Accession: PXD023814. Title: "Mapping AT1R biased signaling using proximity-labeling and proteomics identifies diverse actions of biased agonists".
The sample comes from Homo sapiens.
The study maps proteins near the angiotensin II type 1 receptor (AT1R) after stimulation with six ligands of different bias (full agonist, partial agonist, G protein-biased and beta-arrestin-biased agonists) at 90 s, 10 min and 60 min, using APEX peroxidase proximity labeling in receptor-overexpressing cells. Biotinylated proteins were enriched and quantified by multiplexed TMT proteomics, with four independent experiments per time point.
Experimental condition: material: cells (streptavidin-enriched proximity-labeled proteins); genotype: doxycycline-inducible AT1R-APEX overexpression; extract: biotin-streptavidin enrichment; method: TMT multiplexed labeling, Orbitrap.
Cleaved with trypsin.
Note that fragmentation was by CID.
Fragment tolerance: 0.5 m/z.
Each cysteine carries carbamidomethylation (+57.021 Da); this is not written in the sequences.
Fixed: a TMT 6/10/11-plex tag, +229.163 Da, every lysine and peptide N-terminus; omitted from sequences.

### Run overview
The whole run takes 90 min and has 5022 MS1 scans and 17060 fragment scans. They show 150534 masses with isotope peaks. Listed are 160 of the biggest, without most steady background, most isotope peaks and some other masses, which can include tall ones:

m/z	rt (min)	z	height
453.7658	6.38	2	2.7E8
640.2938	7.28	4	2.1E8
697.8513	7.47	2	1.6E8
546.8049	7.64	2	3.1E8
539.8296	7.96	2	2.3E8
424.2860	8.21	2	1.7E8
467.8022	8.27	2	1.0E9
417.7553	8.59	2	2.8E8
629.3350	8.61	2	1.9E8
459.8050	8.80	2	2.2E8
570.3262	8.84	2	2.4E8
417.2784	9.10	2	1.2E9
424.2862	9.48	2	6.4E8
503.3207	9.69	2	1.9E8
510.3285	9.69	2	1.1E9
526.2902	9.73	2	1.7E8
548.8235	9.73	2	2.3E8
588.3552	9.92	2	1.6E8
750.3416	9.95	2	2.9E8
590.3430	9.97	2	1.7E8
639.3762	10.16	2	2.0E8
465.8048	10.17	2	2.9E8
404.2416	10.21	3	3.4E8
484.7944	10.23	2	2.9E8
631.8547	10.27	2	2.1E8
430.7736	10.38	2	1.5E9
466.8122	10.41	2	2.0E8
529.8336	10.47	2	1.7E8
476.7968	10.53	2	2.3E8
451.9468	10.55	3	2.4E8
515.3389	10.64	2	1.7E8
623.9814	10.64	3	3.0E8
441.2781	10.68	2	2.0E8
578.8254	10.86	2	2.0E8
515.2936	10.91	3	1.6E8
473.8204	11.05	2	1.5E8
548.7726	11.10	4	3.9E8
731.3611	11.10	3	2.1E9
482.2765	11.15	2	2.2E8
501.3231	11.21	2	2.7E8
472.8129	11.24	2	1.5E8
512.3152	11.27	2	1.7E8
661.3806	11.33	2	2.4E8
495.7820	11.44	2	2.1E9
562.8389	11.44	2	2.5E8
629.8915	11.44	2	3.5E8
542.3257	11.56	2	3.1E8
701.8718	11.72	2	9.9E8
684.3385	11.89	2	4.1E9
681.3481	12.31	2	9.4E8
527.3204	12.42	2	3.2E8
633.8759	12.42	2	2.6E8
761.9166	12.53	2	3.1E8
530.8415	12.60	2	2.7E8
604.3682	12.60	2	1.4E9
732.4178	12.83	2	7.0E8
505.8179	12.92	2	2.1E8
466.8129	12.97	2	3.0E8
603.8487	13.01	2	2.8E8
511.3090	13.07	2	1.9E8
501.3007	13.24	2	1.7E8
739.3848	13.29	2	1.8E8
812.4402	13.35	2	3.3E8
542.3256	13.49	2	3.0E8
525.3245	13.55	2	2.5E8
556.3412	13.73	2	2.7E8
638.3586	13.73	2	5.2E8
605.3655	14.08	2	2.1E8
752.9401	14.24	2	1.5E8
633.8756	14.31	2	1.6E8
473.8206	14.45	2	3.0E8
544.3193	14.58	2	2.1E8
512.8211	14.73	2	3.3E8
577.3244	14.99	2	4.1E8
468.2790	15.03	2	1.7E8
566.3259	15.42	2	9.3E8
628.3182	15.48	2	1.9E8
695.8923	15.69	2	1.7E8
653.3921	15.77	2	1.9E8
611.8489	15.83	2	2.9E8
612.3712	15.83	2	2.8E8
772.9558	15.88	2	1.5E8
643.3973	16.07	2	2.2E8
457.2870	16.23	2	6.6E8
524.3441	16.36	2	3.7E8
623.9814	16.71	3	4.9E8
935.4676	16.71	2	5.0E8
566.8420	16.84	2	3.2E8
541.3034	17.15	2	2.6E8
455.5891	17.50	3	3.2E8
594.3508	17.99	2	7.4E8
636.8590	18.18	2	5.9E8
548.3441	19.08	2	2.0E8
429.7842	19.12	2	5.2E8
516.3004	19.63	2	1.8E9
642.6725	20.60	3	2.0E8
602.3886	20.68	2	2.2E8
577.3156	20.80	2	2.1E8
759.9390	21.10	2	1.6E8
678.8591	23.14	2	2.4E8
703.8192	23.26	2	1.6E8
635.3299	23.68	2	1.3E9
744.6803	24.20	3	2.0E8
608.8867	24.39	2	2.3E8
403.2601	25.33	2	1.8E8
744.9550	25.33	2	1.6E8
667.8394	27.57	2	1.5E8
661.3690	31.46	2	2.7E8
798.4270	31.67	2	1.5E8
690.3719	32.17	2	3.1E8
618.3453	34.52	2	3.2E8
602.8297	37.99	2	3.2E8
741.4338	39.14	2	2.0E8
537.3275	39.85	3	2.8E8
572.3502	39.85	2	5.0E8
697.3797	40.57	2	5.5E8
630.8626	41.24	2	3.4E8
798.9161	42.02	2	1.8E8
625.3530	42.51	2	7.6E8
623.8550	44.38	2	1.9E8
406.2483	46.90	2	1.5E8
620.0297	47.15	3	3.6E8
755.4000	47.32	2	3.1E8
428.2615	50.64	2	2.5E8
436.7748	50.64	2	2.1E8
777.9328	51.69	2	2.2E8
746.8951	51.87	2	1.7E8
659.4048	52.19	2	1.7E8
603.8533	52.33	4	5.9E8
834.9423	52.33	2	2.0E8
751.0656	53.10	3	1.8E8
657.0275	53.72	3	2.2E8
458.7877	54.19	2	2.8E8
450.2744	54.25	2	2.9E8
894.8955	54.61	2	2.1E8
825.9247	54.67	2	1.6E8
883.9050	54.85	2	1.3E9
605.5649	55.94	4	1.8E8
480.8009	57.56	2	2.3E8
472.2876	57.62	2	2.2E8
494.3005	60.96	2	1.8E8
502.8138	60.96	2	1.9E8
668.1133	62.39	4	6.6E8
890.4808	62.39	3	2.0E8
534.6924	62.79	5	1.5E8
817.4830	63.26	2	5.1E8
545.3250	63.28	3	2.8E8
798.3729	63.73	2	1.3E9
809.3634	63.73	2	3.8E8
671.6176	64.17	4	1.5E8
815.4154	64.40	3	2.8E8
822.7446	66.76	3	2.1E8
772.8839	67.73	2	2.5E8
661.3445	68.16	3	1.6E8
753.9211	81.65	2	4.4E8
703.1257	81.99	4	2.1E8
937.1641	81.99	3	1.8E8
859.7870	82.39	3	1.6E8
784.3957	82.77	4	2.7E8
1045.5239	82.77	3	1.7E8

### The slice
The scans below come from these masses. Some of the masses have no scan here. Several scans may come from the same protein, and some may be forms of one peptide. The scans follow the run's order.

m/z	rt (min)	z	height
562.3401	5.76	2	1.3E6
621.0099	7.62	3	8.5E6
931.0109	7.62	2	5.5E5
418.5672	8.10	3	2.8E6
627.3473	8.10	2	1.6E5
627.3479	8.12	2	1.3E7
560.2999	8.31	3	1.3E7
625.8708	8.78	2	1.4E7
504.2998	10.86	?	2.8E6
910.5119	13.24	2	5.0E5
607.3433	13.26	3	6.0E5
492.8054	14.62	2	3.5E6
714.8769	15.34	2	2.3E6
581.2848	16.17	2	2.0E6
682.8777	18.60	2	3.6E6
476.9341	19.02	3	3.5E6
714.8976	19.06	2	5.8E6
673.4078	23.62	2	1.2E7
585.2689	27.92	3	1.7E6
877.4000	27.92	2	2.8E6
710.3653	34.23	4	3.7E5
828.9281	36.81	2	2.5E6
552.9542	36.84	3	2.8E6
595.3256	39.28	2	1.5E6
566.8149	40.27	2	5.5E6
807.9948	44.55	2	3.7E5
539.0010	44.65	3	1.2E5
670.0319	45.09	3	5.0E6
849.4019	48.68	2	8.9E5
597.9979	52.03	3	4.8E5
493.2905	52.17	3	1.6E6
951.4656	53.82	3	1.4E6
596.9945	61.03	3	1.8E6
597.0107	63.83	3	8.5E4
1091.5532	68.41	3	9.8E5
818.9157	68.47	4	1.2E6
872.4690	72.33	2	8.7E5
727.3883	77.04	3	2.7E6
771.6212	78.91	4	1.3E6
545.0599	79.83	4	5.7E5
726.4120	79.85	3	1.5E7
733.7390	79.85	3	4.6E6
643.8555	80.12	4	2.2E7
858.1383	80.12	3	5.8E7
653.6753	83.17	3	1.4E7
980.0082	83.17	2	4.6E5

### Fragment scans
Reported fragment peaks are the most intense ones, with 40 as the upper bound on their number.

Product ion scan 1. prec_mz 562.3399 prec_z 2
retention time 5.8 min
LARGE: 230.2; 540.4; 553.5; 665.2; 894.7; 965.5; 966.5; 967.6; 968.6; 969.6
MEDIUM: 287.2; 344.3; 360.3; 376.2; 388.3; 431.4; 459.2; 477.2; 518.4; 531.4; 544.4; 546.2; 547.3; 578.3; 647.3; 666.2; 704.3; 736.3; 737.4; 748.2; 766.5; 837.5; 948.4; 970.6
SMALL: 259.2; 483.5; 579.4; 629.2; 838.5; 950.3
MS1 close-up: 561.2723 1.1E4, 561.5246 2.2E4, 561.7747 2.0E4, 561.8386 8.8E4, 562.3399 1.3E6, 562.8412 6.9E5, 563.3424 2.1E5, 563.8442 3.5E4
Likeliest peptide: GTASTTK
Reliability: 99%
Fragment ions: a1 (259.2) | b1 (287.2) | a2 (360.3) | y1 (376.2) | b2 (388.3) | a3 (431.4) | b3 (459.2) | y2 (477.2) | b4 (546.2) | precursor-H2O++ (553.5) | y3 (578.3) | y3 isotope (579.4) | b5-H2O (629.2) | b5 (647.3) | y4 (665.2) | y4 isotope (666.2) | y5 (736.3) | y5 isotope (737.4) | b6 (748.2) | y6 (837.5) | y6 isotope (838.5)

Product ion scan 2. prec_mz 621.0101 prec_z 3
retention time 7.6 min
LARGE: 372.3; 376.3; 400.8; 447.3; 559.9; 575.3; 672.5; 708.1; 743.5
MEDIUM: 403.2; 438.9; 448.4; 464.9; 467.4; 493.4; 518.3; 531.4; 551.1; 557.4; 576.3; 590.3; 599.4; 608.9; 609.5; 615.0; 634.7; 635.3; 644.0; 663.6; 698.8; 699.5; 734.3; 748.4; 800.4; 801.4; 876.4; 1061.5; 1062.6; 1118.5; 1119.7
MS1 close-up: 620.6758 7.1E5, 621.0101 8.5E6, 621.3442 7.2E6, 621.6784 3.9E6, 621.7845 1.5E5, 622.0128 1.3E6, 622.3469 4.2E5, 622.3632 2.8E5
Likeliest peptide: STATSAGAGQGPAGAAK
Reliability: 99%
Fragment ions: y6++ (372.3) | y1 (376.3) | y7++ (400.8) | b7++ (403.2) | b8++ (438.9) | y2 (447.3) | y2 isotope (448.4) | y8++ (464.9) | b9++ (467.4) | y9++ (493.4) | y3 (518.3) | b10++ (531.4) | y11++ or y4-H2O (557.4) | b11++ (559.9) | y4 (575.3) | y4 isotope (576.3) | b4 (590.3) | b12-H2O++ (599.4) | precursor-H2O+++ (615.0) | b13-H2O++ (634.7) | b13++ (644.0) | b14-H2O++ (663.6) | b14++ (672.5) | b15-H2O++ (698.8) | b15++ (708.1) | b16-H2O++ (734.3) | b16++ or y6 (743.5) | b6 (748.4) | y7 (800.4) | y7 isotope (801.4) | b8 (876.4) | b10 (1061.5) | b10 isotope (1062.6) | b11 (1118.5) | b11 isotope (1119.7)

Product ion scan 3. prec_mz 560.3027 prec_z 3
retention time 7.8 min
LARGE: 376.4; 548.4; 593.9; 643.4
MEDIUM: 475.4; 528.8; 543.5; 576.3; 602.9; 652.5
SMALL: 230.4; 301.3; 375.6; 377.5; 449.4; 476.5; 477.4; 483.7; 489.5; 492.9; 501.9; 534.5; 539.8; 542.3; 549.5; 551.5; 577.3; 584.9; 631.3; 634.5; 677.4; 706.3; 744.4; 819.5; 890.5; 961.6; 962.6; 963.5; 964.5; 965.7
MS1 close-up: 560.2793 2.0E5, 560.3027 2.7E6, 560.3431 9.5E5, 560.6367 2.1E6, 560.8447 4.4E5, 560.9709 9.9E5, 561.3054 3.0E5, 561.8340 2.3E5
Likeliest peptide: SSSYSSSSTTVK
Reliability: 90%
Fragment ions: y1 (376.4) | y1 isotope (377.5) | y2 (475.4) | y2 isotope (476.5) | b8-H2O++ (492.9) | b9-H2O++ (543.5) | y3 (576.3) | y3 isotope (577.3) | b10-H2O++ (593.9) | b10++ (602.9) | b11-H2O++ (643.4) | b11++ (652.5)

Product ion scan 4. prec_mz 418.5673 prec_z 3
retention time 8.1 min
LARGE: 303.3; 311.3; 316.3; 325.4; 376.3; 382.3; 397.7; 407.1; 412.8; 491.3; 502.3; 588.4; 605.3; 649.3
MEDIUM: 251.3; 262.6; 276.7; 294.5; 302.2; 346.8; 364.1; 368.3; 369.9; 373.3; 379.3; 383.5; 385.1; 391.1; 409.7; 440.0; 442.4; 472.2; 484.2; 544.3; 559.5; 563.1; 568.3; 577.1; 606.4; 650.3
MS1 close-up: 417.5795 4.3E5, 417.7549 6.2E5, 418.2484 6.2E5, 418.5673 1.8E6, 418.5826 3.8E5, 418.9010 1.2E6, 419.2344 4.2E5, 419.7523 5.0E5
Likeliest peptide: GQSFNDK
Reliability: 99%
Fragment ions: y3++ (303.3) | b4-H2O++ (316.3) | b4++ (325.4) | b5-H2O++ (373.3) | y1 (376.3) | b5++ (382.3) | precursor-H2O+++ (412.8) | b6++ (440.0) | y6++ or b3-H2O (484.2) | y2 (491.3) | b3 (502.3) | y3 (605.3) | y3 isotope (606.4) | b4 (649.3) | b4 isotope (650.3)

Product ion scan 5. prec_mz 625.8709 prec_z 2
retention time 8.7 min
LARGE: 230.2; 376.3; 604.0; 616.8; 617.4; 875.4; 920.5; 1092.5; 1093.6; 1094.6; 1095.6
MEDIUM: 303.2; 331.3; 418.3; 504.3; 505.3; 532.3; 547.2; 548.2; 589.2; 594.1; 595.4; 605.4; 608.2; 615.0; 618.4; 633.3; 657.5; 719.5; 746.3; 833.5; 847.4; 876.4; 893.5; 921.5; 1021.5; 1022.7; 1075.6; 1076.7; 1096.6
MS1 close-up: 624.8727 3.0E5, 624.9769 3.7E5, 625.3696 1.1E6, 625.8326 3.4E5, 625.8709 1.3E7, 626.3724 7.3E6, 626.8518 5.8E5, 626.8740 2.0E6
Likeliest peptide: TSNTLEK
Reliability: 99%
Fragment ions: a1 (303.2) | b1 (331.3) | y1 (376.3) | b2 (418.3) | a3 (504.3) | y2 (505.3) | b3 (532.3) | a4 (605.4) | precursor-H2O++ (616.8) | y3 (618.4) | b4 (633.3) | y4 (719.5) | b5 (746.3) | y5 (833.5) | a6 (847.4) | b6 (875.4) | b6 isotope (876.4) | y6 (920.5) | y6 isotope (921.5)

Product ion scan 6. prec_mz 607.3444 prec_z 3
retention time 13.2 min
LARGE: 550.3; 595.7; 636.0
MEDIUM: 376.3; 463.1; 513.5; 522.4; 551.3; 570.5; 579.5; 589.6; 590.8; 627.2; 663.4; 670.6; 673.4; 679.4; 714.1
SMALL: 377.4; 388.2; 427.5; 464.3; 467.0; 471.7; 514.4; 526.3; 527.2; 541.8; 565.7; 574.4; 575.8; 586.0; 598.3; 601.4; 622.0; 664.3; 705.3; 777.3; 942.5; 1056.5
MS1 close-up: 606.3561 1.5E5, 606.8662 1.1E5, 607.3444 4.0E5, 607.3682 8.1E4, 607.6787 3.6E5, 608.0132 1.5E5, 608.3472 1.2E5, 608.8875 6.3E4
Likeliest peptide: SAPTSPTATNISSK
Reliability: 99%
Fragment ions: y1 (376.3) | y1 isotope (377.4) | b2 (388.2) | y2 or b8-H2O++ (463.1) | b8++ (471.7) | b9-H2O++ (513.5) | b9++ (522.4) | y3 (550.3) | y3 isotope (551.3) | b10-H2O++ (570.5) | y9++ (574.4) | b10++ (579.5) | b11++ (636.0) | y4 (663.4) | y4 isotope (664.3) | b5 (673.4) | b12++ (679.4) | y5 (777.3) | b8 (942.5)

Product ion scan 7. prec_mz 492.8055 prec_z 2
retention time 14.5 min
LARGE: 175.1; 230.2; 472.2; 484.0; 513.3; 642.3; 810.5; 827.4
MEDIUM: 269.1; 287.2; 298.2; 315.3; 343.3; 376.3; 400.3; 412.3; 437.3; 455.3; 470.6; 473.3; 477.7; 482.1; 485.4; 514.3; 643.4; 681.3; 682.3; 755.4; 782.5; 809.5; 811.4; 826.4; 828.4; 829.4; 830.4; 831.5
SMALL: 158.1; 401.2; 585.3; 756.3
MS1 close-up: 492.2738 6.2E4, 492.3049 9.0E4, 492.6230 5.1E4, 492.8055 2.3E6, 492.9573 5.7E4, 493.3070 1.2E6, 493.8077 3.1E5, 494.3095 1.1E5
Likeliest peptide: IGIPAER
Reliability: 98%
Fragment ions: y1-NH3 (158.1) | y1 (175.1) | y2-NH3 (287.2) | a1 (315.3) | b1 (343.3) | b2 (400.3) | b2 isotope (401.2) | y4-NH3 (455.3) | y4 (472.2) | y4 isotope (473.3) | precursor-H2O++ (484.0) | a3 (485.4) | b3 (513.3) | b3 isotope (514.3) | y5 (585.3) | y6 (642.3) | y6 isotope (643.4) | b5 (681.3) | b5 isotope (682.3) | a6 (782.5) | b6 (810.5) | b6 isotope (811.4)

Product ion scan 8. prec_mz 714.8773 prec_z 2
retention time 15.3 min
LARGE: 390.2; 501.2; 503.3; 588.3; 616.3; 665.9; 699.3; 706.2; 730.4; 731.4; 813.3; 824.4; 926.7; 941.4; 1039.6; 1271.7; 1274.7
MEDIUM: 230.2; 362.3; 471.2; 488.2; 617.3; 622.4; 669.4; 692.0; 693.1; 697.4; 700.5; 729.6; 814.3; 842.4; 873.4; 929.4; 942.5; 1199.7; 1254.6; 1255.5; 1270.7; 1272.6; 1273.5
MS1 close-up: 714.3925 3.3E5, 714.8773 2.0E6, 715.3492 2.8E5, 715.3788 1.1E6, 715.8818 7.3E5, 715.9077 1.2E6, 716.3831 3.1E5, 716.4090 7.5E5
Likeliest peptide: CLLNPNPSER
Reliability: 99%
Fragment ions: a1 (362.3) | b1 (390.2) | y4-NH3 (471.2) | y4 (488.2) | b2 (503.3) | a3 (588.3) | b3 (616.3) | b3 isotope (617.3) | y6 (699.3) | y6 isotope (700.5) | precursor-H2O++ (706.2) | b4 (730.4) | b4 isotope (731.4) | y7 (813.3) | y7 isotope (814.3) | b6 (941.4) | b6 isotope (942.5) | y9 (1039.6) | b9 (1254.6) | b9 isotope (1255.5)

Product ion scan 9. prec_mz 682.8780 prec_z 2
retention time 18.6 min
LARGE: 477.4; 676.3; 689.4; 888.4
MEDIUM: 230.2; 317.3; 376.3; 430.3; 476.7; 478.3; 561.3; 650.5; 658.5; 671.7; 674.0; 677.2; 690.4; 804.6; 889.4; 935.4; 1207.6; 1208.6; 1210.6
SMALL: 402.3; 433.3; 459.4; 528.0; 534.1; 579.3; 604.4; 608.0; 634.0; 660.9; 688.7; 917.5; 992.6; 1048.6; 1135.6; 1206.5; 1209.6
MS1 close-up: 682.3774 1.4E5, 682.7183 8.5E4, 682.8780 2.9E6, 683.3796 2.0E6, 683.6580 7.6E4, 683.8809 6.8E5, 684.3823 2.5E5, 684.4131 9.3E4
Likeliest peptide: SLMDPDTK
Reliability: 99%
Fragment ions: b1 (317.3) | y1 (376.3) | a2 (402.3) | b2 (430.3) | y2-H2O (459.4) | y2 (477.4) | y2 isotope (478.3) | b3 (561.3) | precursor-H2O++ (674.0) | b4 (676.3) | b4 isotope (677.2) | y4 (689.4) | y4 isotope (690.4) | y5 (804.6) | b6 (888.4) | b6 isotope (889.4) | y6-H2O (917.5) | y6 (935.4) | y7 (1048.6)

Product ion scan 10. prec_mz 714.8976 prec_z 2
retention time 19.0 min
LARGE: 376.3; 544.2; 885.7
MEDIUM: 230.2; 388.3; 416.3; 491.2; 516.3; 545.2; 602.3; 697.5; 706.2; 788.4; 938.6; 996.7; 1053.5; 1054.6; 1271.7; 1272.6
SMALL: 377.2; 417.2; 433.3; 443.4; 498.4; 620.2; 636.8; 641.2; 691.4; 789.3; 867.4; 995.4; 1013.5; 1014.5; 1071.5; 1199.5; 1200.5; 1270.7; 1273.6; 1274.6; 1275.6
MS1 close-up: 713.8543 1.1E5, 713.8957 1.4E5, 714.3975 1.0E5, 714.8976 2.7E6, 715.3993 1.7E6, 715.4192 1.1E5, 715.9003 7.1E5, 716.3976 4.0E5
Likeliest peptide: WQPPAEDK
Reliability: 99%
Fragment ions: y1 (376.3) | y1 isotope (377.2) | a1 (388.3) | b1 (416.3) | b1 isotope (417.2) | y6++ (443.4) | y2 (491.2) | y7-H2O++ (498.4) | a2 (516.3) | b2 (544.2) | b2 isotope (545.2) | y3-H2O (602.3) | y3 (620.2) | b3 (641.2) | y4 (691.4) | precursor-H2O++ (706.2) | y5 (788.4) | y5 isotope (789.3) | y6-H2O (867.4) | y6 (885.7) | b6 (938.6) | y7 (1013.5) | y7 isotope (1014.5) | b7 (1053.5) | b7 isotope (1054.6)

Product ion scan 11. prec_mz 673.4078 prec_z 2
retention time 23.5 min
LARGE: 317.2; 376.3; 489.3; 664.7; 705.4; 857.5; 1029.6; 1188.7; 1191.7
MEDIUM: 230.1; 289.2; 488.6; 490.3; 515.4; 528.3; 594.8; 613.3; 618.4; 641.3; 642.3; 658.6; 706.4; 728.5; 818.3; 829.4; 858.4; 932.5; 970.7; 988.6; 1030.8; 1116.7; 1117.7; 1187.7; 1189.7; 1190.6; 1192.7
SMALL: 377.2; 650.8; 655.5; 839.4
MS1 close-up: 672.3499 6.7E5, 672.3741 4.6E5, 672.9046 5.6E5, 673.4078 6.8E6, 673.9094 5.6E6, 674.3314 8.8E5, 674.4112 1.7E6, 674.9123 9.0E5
Likeliest peptide: SPNLSEIK
Reliability: 99%
Fragment ions: a1 (289.2) | b1 (317.2) | y1 (376.3) | y1 isotope (377.2) | y2 (489.3) | y2 isotope (490.3) | y7++ (515.4) | b3 (528.3) | y3 (618.4) | b4 (641.3) | b4 isotope (642.3) | precursor-H2O++ (664.7) | y4 (705.4) | y4 isotope (706.4) | b5 (728.5) | y5 (818.3) | a6 (829.4) | b6-H2O (839.4) | b6 (857.5) | b6 isotope (858.4) | y6 (932.5) | b7 (970.7) | y7 (1029.6) | y7 isotope (1030.8)

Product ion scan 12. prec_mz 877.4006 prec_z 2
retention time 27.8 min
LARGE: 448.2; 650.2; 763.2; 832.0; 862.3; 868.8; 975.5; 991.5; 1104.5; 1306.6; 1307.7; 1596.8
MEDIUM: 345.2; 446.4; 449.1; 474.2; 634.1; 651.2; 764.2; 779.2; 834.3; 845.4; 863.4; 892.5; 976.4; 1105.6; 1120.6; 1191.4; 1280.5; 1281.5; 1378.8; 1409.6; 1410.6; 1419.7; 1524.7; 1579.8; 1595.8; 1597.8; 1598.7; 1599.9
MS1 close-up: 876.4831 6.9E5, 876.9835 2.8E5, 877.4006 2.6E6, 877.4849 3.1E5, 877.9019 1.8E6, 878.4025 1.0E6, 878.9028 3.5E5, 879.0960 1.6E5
Likeliest peptide: DECEVLESDLCR
Reliability: 99%
Fragment ions: b1 (345.2) | a2 or y7++ (446.4) | y3 (448.2) | y3 isotope (449.1) | b2 (474.2) | b3 (634.1) | y5 (650.2) | y5 isotope (651.2) | b4 (763.2) | b4 isotope (764.2) | y6 (779.2) | a5 (834.3) | b5 (862.3) | b5 isotope (863.4) | precursor-H2O++ (868.8) | y7 (892.5) | b6 (975.5) | b6 isotope (976.4) | y8 (991.5) | b7 (1104.5) | b7 isotope (1105.6) | y9 (1120.6) | b8 (1191.4) | y10 (1280.5) | y10 isotope (1281.5) | b9 (1306.6) | b9 isotope (1307.7) | y11 (1409.6) | y11 isotope (1410.6) | b10 (1419.7) | b11 (1579.8)

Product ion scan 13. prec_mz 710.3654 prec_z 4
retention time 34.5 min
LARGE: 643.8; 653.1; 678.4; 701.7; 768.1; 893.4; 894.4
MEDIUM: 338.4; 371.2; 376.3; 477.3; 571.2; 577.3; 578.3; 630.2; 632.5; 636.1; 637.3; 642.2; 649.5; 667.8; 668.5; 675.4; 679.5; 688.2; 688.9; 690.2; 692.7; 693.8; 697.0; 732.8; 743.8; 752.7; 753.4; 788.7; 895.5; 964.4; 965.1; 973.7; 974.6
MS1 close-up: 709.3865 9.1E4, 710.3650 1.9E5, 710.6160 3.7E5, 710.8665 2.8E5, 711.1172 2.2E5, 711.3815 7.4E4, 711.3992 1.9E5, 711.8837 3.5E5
Likeliest peptide: SLFTSQPSGEAEAPQTTDSPTTK
Reliability: 99%
Fragment ions: y4++ (338.4) | y1 (376.3) | y2 (477.3) | b3 (577.3) | y3 (578.3) | y10++ (653.1) | b11++ (667.8) | y4 (675.4) | b4 (678.4) | b4 isotope (679.5) | y12++ (753.4) | b13++ (768.1) | y13++ (788.7) | b6 (893.4) | b6 isotope (894.4) | y17++ (973.7)

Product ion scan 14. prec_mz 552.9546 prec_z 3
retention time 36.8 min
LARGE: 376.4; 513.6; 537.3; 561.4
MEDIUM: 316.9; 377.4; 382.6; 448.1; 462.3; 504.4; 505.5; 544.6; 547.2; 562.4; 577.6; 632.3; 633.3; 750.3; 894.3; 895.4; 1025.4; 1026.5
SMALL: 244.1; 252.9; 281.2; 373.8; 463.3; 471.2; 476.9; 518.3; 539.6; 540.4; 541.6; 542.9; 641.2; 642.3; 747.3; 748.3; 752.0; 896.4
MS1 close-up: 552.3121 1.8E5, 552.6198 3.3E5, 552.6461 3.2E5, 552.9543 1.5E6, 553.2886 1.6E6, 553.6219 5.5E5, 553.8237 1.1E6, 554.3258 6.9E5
Likeliest peptide: CEDLFMAGQK
Reliability: 99%
Fragment ions: y3++ (281.2) | y1 (376.4) | y1 isotope (377.4) | y5++ (382.6) | b5++ (448.1) | y2 or b6-H2O++ (504.4) | b6++ (513.6) | y3 (561.4) | y3 isotope (562.4) | b8++ (577.6) | y4 (632.3) | y4 isotope (633.3) | b9++ (641.2) | b4 (747.3) | b4 isotope (748.3) | b5 (894.3) | b5 isotope (895.4) | b6 (1025.4)

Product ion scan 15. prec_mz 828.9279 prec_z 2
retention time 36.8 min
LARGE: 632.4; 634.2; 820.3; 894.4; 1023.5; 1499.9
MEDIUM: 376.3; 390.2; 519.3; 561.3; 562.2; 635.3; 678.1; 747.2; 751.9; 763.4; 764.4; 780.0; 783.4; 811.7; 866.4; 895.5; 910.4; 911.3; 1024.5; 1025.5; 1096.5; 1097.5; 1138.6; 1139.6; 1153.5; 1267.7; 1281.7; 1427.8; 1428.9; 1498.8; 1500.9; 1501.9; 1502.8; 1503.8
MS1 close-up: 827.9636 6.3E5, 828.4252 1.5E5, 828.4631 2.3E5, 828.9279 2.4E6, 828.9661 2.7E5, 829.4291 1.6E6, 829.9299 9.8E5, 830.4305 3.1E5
Same neutral mass as scan 14, in a different charge state and at about the same time. Recurring here: scan 14's b4, b5, b6, y1, y3 and y4.
Likeliest peptide: CEDLFMAGQK
Reliability: 99%
Fragment ions: y1 (376.3) | b1 (390.2) | b2 (519.3) | y3 (561.3) | y3 isotope (562.2) | y4 (632.4) | b3 (634.2) | b3 isotope (635.3) | b4 (747.2) | y5 (763.4) | y5 isotope (764.4) | precursor-H2O++ (820.3) | a5 (866.4) | b5 (894.4) | b5 isotope (895.5) | y6 (910.4) | y6 isotope (911.3) | y7 (1023.5) | y7 isotope (1024.5) | b6 (1025.5) | b7 (1096.5) | b7 isotope (1097.5) | y8 (1138.6) | y8 isotope (1139.6) | b8 (1153.5) | y9 (1267.7) | b9 (1281.7)

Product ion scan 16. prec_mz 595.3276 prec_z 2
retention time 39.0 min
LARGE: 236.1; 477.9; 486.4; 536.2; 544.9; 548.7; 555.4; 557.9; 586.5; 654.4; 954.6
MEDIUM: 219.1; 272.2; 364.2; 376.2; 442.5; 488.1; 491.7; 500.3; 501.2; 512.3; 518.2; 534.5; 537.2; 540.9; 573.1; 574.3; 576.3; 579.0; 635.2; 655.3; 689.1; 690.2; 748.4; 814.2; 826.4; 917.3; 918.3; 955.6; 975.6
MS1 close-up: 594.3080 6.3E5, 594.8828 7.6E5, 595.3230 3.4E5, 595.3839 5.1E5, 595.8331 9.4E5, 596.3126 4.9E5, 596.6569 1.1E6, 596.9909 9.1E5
Likeliest peptide: LVIVGDGACG
Reliability: 99%
Fragment ions: y2-NH3 (219.1) | y2 (236.1) | y4 (364.2) | y6-H2O (518.2) | y6 (536.2) | y6 isotope (537.2) | b3 (555.4) | precursor-H2O++ (586.5) | y7 (635.2) | b4 (654.4) | b4 isotope (655.3) | y8 (748.4) | b6 (826.4) | b8 (954.6) | b8 isotope (955.6)

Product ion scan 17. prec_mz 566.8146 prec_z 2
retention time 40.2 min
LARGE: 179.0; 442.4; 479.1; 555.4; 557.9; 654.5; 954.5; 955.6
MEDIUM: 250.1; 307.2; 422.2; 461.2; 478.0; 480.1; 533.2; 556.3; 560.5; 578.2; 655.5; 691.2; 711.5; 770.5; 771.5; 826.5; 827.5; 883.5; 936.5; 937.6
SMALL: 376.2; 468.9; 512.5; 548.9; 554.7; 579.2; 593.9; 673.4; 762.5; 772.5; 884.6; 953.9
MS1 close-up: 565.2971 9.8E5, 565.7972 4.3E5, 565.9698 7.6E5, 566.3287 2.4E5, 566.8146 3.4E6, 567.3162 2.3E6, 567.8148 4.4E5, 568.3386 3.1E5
Relative to scan 16, this peptide measures about 57.03 Da lighter. Recurring here: that scan's b3, b4, b6 and b8. Shifted by that mass: that scan's y2 to 179.0 (y1 here), y4 to 307.2 (y3 here), y6 to 479.1 (y5 here), y7 to 578.2 (y6 here), y8 to 691.2 (y7 here).
Likeliest peptide: LVIVGDGAC
Reliability: 99%
Fragment ions: y1 (179.0) | y2 (250.1) | y3 (307.2) | y4 (422.2) | b2 (442.4) | y5-H2O (461.2) | y5 (479.1) | y5 isotope (480.1) | b3 (555.4) | b3 isotope (556.3) | precursor-H2O++ (557.9) | y6 (578.2) | y6 isotope (579.2) | b4 (654.5) | b4 isotope (655.5) | y7-H2O (673.4) | y7 (691.2) | b5 (711.5) | b6 (826.5) | b6 isotope (827.5) | b7 (883.5) | b7 isotope (884.6) | b8-H2O (936.5) | b8-H2O isotope (937.6) | b8 (954.5) | b8 isotope (955.6)

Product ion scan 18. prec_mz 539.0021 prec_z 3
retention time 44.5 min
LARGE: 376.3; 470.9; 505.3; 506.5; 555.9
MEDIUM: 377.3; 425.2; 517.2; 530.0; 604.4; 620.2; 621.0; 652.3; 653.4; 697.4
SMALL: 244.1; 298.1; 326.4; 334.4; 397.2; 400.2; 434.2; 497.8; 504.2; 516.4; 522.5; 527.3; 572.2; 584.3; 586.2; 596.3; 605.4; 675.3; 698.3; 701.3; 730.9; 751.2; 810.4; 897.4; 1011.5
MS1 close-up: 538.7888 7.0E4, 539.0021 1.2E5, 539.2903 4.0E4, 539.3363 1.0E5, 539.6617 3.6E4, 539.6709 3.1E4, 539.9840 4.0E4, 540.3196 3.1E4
Likeliest peptide: AVIAINEAVEK
Reliability: 90%
Fragment ions: y1 (376.3) | y1 isotope (377.3) | b6-H2O++ (397.2) | b2 (400.2) | b7++ (470.9) | y2 (505.3) | b8++ (506.5) | y7++ (516.4) | b9++ (555.9) | b4 (584.3) | y3 (604.4) | y3 isotope (605.4) | b10++ (620.2) | y4 (675.3) | b5 (697.4) | b5 isotope (698.3) | b8 (1011.5)

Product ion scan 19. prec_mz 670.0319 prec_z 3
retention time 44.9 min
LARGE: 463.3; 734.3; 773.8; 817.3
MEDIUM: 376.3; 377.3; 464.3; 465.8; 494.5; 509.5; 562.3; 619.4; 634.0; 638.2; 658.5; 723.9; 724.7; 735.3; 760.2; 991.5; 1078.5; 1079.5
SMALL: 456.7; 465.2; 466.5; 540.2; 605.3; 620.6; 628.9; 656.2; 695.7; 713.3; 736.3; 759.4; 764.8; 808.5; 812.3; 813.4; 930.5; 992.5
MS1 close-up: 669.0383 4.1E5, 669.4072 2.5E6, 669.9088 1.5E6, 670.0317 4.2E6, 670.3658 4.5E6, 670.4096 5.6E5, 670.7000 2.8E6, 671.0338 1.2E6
Likeliest peptide: LVYEPCSPVDGVSK
Reliability: 99%
Fragment ions: y1 (376.3) | y1 isotope (377.3) | y2 (463.3) | y2 isotope (464.3) | y7++ (465.8) | y8++ (509.5) | y3 (562.3) | b3 (605.3) | y4 (619.4) | y10++ or b9++ (638.2) | b11++ (723.9) | y5 or b4 (734.3) | b12++ (773.8) | b13++ (817.3) | y7 (930.5) | b6 (991.5) | b6 isotope (992.5) | b7 (1078.5) | b7 isotope (1079.5)

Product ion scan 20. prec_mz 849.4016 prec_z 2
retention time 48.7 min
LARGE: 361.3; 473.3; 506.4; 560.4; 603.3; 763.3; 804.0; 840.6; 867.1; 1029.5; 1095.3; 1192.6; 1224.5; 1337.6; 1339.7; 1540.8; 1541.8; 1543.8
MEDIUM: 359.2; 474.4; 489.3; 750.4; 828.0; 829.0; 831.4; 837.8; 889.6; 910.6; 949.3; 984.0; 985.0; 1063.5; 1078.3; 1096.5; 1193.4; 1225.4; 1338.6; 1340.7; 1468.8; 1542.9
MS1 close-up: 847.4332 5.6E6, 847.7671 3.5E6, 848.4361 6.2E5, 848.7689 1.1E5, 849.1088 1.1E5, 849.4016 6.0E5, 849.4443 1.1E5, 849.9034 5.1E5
Likeliest peptide: MIECWNEFPSR
Reliability: 99%
Fragment ions: y3 (359.2) | b1 (361.3) | y4-NH3 (489.3) | y4 (506.4) | b3 (603.3) | b4 (763.3) | precursor-H2O++ (840.6) | b5 (949.3) | b6 (1063.5) | y8-NH3 (1078.3) | y8 (1095.3) | b7 (1192.6) | b7 isotope (1193.4) | y9 (1224.5) | y9 isotope (1225.4) | y10 (1337.6) | y10 isotope (1338.6) | b8 (1339.7) | b8 isotope (1340.7)

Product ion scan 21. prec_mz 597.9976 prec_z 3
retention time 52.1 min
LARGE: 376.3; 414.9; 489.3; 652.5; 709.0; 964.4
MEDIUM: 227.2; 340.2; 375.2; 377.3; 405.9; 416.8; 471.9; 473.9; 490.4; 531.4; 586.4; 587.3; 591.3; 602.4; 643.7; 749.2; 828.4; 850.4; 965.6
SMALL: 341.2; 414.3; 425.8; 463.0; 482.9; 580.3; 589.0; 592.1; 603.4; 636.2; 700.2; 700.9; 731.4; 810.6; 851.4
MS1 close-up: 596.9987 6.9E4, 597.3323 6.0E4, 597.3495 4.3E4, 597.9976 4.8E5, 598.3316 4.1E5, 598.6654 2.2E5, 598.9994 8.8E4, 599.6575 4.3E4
Likeliest peptide: DCMLTNPELLK
Reliability: 99%
Fragment ions: y1 (376.3) | y1 isotope (377.3) | y5-H2O++ (405.9) | y5++ (414.9) | b5-H2O++ (416.8) | b5++ (425.8) | y6++ (471.9) | b6-H2O++ (473.9) | y2 (489.3) | y2 isotope (490.4) | b7++ (531.4) | y3 (602.4) | y3 isotope (603.4) | b3 (636.2) | b9++ (652.5) | b10++ (709.0) | y4 (731.4) | b4 (749.2) | y5-H2O (810.6) | y5 (828.4) | b5 (850.4) | b5 isotope (851.4) | b6 (964.4) | b6 isotope (965.6)

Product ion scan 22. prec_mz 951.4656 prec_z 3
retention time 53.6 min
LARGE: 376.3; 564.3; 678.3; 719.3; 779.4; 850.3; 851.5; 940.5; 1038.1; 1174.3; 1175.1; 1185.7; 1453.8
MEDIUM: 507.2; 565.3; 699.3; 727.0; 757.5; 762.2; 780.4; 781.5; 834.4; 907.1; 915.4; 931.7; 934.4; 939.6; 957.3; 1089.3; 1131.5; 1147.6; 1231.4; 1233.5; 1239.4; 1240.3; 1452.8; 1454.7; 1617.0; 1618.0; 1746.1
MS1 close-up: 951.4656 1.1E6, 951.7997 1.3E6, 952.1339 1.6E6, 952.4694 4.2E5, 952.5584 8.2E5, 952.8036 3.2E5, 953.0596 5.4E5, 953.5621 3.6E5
Likeliest peptide: IQDLDTTDTGYYQCVATNGMK
Reliability: 99%
Fragment ions: y1 (376.3) | y2 (507.2) | y3 (564.3) | y4 (678.3) | b11++ (727.0) | y5 (779.4) | y5 isotope (780.4) | y6 (850.3) | b6 (915.4) | b8 (1131.5) | b20++ (1239.4) | b11 (1452.8)

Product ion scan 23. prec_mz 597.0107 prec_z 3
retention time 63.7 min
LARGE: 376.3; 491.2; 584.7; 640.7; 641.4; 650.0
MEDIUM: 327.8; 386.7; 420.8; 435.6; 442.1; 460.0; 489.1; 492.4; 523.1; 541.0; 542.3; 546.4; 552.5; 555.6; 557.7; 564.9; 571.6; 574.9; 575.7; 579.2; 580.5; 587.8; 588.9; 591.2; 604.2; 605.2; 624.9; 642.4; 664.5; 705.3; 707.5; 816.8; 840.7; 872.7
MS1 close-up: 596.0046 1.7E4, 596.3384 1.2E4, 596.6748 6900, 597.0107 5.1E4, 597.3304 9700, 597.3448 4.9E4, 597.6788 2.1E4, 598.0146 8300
Likeliest peptide: MVPLGIDETIDK
Reliability: 99%
Fragment ions: y1 (376.3) | b6++ (420.8) | b2-H2O (442.1) | y2 (491.2) | y2 isotope (492.4) | precursor-H2O+++ (591.2) | y3 (604.2) | b10++ (650.0) | y4 (705.3) | b11++ (707.5) | b6 (840.7)

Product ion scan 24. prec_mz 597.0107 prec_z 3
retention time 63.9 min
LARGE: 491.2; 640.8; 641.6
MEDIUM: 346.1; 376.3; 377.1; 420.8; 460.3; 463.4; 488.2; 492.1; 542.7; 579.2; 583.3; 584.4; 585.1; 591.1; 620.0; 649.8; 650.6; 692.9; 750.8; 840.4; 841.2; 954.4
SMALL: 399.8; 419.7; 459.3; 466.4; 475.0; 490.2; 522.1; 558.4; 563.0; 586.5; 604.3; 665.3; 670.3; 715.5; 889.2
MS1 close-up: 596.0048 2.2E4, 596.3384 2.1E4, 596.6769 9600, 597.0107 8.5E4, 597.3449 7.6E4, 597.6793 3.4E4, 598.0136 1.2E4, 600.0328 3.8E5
Same precursor as scan 23 and at about the same time. The peaks in common include scan 23's b6, b6++, b10++, y1, y2 and y3.
Likeliest peptide: MVPLGIDETIDK
Reliability: 99%
Fragment ions: y1 (376.3) | y1 isotope (377.1) | b6++ (420.8) | b2 (460.3) | y2 (491.2) | y2 isotope (492.1) | b9-H2O++ (584.4) | precursor-H2O+++ (591.1) | y3 (604.3) | b10-H2O++ (640.8) | b10++ (649.8) | y10++ (665.3) | b4 (670.3) | b6 (840.4)

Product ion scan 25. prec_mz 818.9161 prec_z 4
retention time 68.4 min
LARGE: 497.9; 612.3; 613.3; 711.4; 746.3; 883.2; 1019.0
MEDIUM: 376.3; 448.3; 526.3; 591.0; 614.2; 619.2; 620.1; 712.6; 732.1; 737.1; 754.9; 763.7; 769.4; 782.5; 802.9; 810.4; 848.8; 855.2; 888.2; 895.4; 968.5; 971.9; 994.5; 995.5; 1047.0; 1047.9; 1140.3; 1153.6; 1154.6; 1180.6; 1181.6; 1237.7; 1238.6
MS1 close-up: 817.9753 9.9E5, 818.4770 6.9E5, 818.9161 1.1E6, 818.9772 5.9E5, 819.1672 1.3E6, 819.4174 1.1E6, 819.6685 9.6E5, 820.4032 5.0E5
Likeliest peptide: MSVYNAVGEGPSSPPQEVFVGEAVPTAAPR
Reliability: 90%
Fragment ions: b2 or b6++ (448.3) | b7++ (497.9) | b8++ (526.3) | y6 (612.3) | y6 isotope (613.3) | y7 (711.4) | b13++ (754.9) | y8 (782.5) | y17++ (883.2) | b6 (895.4) | y10 (968.5) | b7 (994.5) | b7 isotope (995.5) | y20++ (1019.0) | y21++ (1047.0) | y23++ (1140.3) | b20++ (1153.6) | b9 (1180.6) | b10 (1237.7) | b10 isotope (1238.6)

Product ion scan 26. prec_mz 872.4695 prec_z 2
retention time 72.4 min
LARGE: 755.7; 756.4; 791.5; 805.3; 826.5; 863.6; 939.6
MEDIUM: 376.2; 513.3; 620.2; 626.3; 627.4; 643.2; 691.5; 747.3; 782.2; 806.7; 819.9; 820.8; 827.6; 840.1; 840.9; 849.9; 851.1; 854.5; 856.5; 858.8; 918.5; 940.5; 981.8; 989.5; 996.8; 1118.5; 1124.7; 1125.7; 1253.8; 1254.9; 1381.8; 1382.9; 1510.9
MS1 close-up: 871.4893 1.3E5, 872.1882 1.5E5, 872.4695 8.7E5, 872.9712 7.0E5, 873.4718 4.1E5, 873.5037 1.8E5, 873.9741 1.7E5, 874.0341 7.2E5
Likeliest peptide: GLLLEALGQEQEAGS
Reliability: 99%
Fragment ions: b3 (513.3) | y6 (620.2) | b4 (626.3) | b4 isotope (627.4) | b5 (755.7) | y8 (805.3) | b6 (826.5) | b6 isotope (827.6) | precursor-H2O++ (863.6) | y9 (918.5) | b7 (939.6) | b7 isotope (940.5) | y10 (989.5) | b8 (996.8) | y11 (1118.5) | b9 (1124.7) | b9 isotope (1125.7) | b10 (1253.8) | b10 isotope (1254.9) | b11 (1381.8) | b11 isotope (1382.9) | b12 (1510.9)

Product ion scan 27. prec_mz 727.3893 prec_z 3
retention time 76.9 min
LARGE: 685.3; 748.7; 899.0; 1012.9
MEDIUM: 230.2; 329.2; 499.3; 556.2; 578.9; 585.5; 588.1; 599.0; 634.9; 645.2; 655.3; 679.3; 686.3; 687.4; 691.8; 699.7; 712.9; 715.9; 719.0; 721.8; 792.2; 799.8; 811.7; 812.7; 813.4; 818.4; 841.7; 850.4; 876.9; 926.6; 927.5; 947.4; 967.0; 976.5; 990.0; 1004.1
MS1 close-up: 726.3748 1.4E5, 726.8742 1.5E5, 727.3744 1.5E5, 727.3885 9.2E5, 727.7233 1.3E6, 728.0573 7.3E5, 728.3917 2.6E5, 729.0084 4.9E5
Likeliest peptide: VVAVGYINEAIDEGNPLR with a sodium ion in place of a proton (+21.982 Da); the site is not settled
Reliability: 40%
Fragment ions: b1 (329.2) | y5 (556.2) | b9++ (599.0) | b5 (655.3) | y6 (685.3) | y6 isotope (686.3) | b12++ (748.7) | y14++ (792.2) | b13++ (812.7) | b6 (818.4) | y16++ (876.9) | b15++ (899.0) | y17++ (926.6) | b16++ (947.4)

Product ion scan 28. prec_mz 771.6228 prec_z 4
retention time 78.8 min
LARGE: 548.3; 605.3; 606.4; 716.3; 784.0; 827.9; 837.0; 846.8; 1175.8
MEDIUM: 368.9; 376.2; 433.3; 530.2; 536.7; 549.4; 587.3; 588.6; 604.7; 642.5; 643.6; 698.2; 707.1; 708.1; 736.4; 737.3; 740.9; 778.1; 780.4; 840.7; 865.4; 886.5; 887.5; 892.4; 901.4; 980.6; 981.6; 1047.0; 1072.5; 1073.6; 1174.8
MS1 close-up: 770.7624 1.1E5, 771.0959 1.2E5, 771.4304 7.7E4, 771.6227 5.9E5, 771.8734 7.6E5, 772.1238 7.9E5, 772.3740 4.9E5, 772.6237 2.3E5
Likeliest peptide: SVNLDQWTQEQIQCMQEMGN(+0.98)GK
Reliability: 98%
Fragment ions: y5++ (368.9) | y1 (376.2) | y2 (433.3) | b3 or y3-H2O (530.2) | y3 (548.3) | y3 isotope (549.4) | y4-H2O or b8++ (587.3) | y4 (605.3) | y4 isotope (606.4) | y5 (736.4) | y5 isotope (737.3) | b11++ (780.4) | y6 (865.4) | b6 (886.5) | b14++ (980.6) | b7 (1072.5) | b17++ (1174.8)

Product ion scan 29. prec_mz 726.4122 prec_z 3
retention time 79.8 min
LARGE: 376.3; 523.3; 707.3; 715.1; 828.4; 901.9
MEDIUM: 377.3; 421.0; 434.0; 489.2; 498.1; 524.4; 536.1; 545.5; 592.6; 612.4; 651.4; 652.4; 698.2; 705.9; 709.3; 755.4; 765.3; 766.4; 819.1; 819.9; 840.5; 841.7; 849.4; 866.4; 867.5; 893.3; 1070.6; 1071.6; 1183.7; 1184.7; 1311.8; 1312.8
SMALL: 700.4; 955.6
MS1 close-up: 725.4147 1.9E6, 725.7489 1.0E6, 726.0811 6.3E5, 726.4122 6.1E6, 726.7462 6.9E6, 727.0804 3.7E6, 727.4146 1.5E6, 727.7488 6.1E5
Likeliest peptide: GVLLDIDDLQTNQFK
Reliability: 99%
Fragment ions: y1 (376.3) | y1 isotope (377.3) | b6++ (421.0) | y5++ (434.0) | y2 (523.3) | y2 isotope (524.4) | b8++ (536.1) | y7-H2O++ (545.5) | b9++ (592.6) | b4 (612.4) | y3 (651.4) | y3 isotope (652.4) | b11++ (707.3) | b13-H2O++ (819.1) | b13++ (828.4) | b6 (840.5) | b6 isotope (841.7) | y5-NH3 (849.4) | y5 (866.4) | y5 isotope (867.5) | b14++ (901.9) | b7 (955.6) | b8 (1070.6) | b8 isotope (1071.6) | b9 (1183.7) | b9 isotope (1184.7) | b10 (1311.8) | b10 isotope (1312.8)

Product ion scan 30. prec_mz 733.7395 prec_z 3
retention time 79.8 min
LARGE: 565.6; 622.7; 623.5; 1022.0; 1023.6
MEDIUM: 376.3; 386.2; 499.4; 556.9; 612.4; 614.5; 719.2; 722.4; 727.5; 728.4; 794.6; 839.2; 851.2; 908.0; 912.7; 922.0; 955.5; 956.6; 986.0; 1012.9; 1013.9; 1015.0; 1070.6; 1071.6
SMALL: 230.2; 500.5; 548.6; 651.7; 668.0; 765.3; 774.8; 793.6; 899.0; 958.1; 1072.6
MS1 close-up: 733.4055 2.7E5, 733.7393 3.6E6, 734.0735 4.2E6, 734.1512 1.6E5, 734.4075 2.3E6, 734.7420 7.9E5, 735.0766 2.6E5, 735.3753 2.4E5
Likeliest peptide: unassigned

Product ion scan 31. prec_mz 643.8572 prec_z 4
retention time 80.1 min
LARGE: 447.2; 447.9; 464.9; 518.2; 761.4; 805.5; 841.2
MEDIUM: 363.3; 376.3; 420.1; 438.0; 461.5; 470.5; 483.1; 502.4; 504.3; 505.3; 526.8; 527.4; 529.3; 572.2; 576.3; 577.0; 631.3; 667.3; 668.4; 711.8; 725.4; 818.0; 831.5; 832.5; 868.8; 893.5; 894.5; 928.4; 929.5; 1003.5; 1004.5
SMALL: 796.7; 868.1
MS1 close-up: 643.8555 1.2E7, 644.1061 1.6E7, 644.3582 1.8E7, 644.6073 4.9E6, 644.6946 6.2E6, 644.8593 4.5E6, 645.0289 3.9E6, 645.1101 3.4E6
Likeliest peptide: NPNAVLTLVDDNLAPEYQK
Reliability: 90%
Fragment ions: b5++ (363.3) | y1 (376.3) | y5++ (447.2) | b7++ (470.5) | y6++ (483.1) | y2 (504.3) | b9++ (576.3) | y3 (667.3) | y10++ (711.8) | b5 (725.4) | b14-H2O++ (831.5) | y13++ (868.1) | y5 (893.5) | y5 isotope (894.5)

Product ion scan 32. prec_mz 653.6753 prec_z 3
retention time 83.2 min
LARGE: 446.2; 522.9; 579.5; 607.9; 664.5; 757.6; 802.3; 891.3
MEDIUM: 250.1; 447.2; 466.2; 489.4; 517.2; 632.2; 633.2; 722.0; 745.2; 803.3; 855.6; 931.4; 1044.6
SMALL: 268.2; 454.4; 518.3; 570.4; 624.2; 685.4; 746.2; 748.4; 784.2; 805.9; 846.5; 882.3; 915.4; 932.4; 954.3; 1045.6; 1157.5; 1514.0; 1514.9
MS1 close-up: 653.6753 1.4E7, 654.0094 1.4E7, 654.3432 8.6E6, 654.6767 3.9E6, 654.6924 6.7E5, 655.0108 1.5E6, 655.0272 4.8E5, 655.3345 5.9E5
Likeliest peptide: STAPVMDLLGLDAPVAC
Reliability: 99%
Fragment ions: y2 (250.1) | y4 (446.2) | y4 isotope (447.2) | b7++ (466.2) | b3 (489.4) | y5 (517.2) | y5 isotope (518.3) | b8++ (522.9) | b9-H2O++ (570.4) | b9++ (579.5) | b10++ (607.9) | y6 (632.2) | y6 isotope (633.2) | b11++ (664.5) | b5 (685.4) | b12++ (722.0) | y7 (745.2) | y7 isotope (746.2) | b13-H2O++ (748.4) | b13++ (757.6) | y8 (802.3) | y8 isotope (803.3) | b14++ (805.9) | b15-H2O++ (846.5) | b15++ (855.6) | b16++ (891.3) | y9 (915.4) | b7 (931.4) | b7 isotope (932.4) | b8 (1044.6) | b8 isotope (1045.6) | b9 (1157.5) | b13 (1514.0) | b13 isotope (1514.9)

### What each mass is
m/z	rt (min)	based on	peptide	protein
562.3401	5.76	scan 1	GTASTTK	ROR2
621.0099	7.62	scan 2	STATSAGAGQGPAGAAK	OCC1
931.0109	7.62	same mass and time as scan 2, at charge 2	STATSAGAGQGPAGAAK	OCC1
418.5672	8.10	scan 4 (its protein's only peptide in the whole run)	GQSFNDK	DLG1 (rests on one peptide)
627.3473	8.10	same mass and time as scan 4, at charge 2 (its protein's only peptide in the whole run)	GQSFNDK	DLG1 (rests on one peptide)
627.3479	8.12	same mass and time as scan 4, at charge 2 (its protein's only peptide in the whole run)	GQSFNDK	DLG1 (rests on one peptide)
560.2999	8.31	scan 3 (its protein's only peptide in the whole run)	SSSYSSSSTTVK	F2RL1 (rests on one peptide)
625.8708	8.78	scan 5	TSNTLEK	SMAP2
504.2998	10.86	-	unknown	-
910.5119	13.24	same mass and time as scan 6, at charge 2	SAPTSPTATNISSK	PEAK1
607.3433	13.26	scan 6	SAPTSPTATNISSK	PEAK1
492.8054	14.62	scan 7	IGIPAER	ROR2
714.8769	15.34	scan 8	CLLNPNPSER	PEAK1
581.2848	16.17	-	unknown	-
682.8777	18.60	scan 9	SLMDPDTK	ARPC3
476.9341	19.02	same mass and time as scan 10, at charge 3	WQPPAEDK	SDK2
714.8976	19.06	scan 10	WQPPAEDK	SDK2
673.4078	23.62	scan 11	SPNLSEIK	PEAK1
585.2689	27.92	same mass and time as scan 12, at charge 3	DECEVLESDLCR	ROR2
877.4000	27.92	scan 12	DECEVLESDLCR	ROR2
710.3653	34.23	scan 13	SLFTSQPSGEAEAPQTTDSPTTK	PEAK1
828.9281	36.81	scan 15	CEDLFMAGQK	PEAK1
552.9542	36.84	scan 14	CEDLFMAGQK	PEAK1
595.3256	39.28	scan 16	LVIVGDGACG	RHOA (or a close relative)
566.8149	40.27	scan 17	LVIVGDGAC	RHOA (or a close relative)
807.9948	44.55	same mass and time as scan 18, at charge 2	AVIAINEAVEK	IQGAP2
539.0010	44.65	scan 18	AVIAINEAVEK	IQGAP2
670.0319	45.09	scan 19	LVYEPCSPVDGVSK	SDK2
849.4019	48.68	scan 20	MIECWNEFPSR	ROR2
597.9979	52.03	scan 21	DCMLTNPELLK	TUBGCP2
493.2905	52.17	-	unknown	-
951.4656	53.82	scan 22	IQDLDTTDTGYYQCVATNGMK	ROR2
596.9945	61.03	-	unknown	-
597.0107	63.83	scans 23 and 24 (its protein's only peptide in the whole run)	MVPLGIDETIDK	BRD1 (rests on one peptide)
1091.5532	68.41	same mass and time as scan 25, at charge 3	MSVYNAVGEGPSSPPQEVFVGEAVPTAAPR	SDK2
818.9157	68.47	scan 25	MSVYNAVGEGPSSPPQEVFVGEAVPTAAPR	SDK2
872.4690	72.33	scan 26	GLLLEALGQEQEAGS	PRAF2
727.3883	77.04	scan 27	VVAVGYINEAIDEGNPLR + a sodium ion in place of a proton (+21.982 Da) (site open) (only a guess)	IQGAP2, if the peptide is right
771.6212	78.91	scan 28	SVNLDQWTQEQIQCMQEMGN(+0.98)GK	SMAP2
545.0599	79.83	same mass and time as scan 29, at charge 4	GVLLDIDDLQTNQFK	IQGAP2
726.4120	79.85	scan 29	GVLLDIDDLQTNQFK	IQGAP2
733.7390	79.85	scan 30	unknown	-
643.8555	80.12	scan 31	NPNAVLTLVDDNLAPEYQK	IQGAP2
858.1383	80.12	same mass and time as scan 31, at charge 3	NPNAVLTLVDDNLAPEYQK	IQGAP2
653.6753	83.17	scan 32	STAPVMDLLGLDAPVAC	SMAP2
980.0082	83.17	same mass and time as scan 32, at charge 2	STAPVMDLLGLDAPVAC	SMAP2

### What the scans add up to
- Scans 1, 7, 12, 20 and 22: 5 peptides of Tyrosine-protein kinase transmembrane receptor ROR2 (ROR2, Q01974). These scans cover residues 122-142, 254-265, 303-309, 326-332 and 725-735 of its 943 residues.
- Scans 5, 28 and 32: 3 peptides of Stromal membrane-associated protein 2 (SMAP2, Q8WU79). These scans cover residues 67-88, 180-196 and 203-209 of its 429 residues.
- Scans 6, 8, 11, 13, 14 and 15: 5 peptides of Inactive tyrosine-protein kinase PEAK1 (PEAK1, Q9H792). These scans cover residues 568-581, 587-594, 819-841, 1305-1314 and 1644-1653 of its 1746 residues.
- Scans 10, 19 and 25: 3 peptides of Protein sidekick-2 (SDK2, Q58EX2). These scans cover residues 1522-1529, 1599-1628 and 1759-1772 of its 2172 residues.
- Scans 16 and 17: 2 peptides of Transforming protein RhoA (RHOA, P61586). These scans cover residues 8-17 of its 193 residues. Each could also come from a close relative.
- Scans 18, 29 and 31: 3 peptides of Ras GTPase-activating-like protein IQGAP2 (IQGAP2, Q13576). These scans cover residues 217-227, 239-257 and 1490-1504 of its 1575 residues. Scan 27 may belong here too.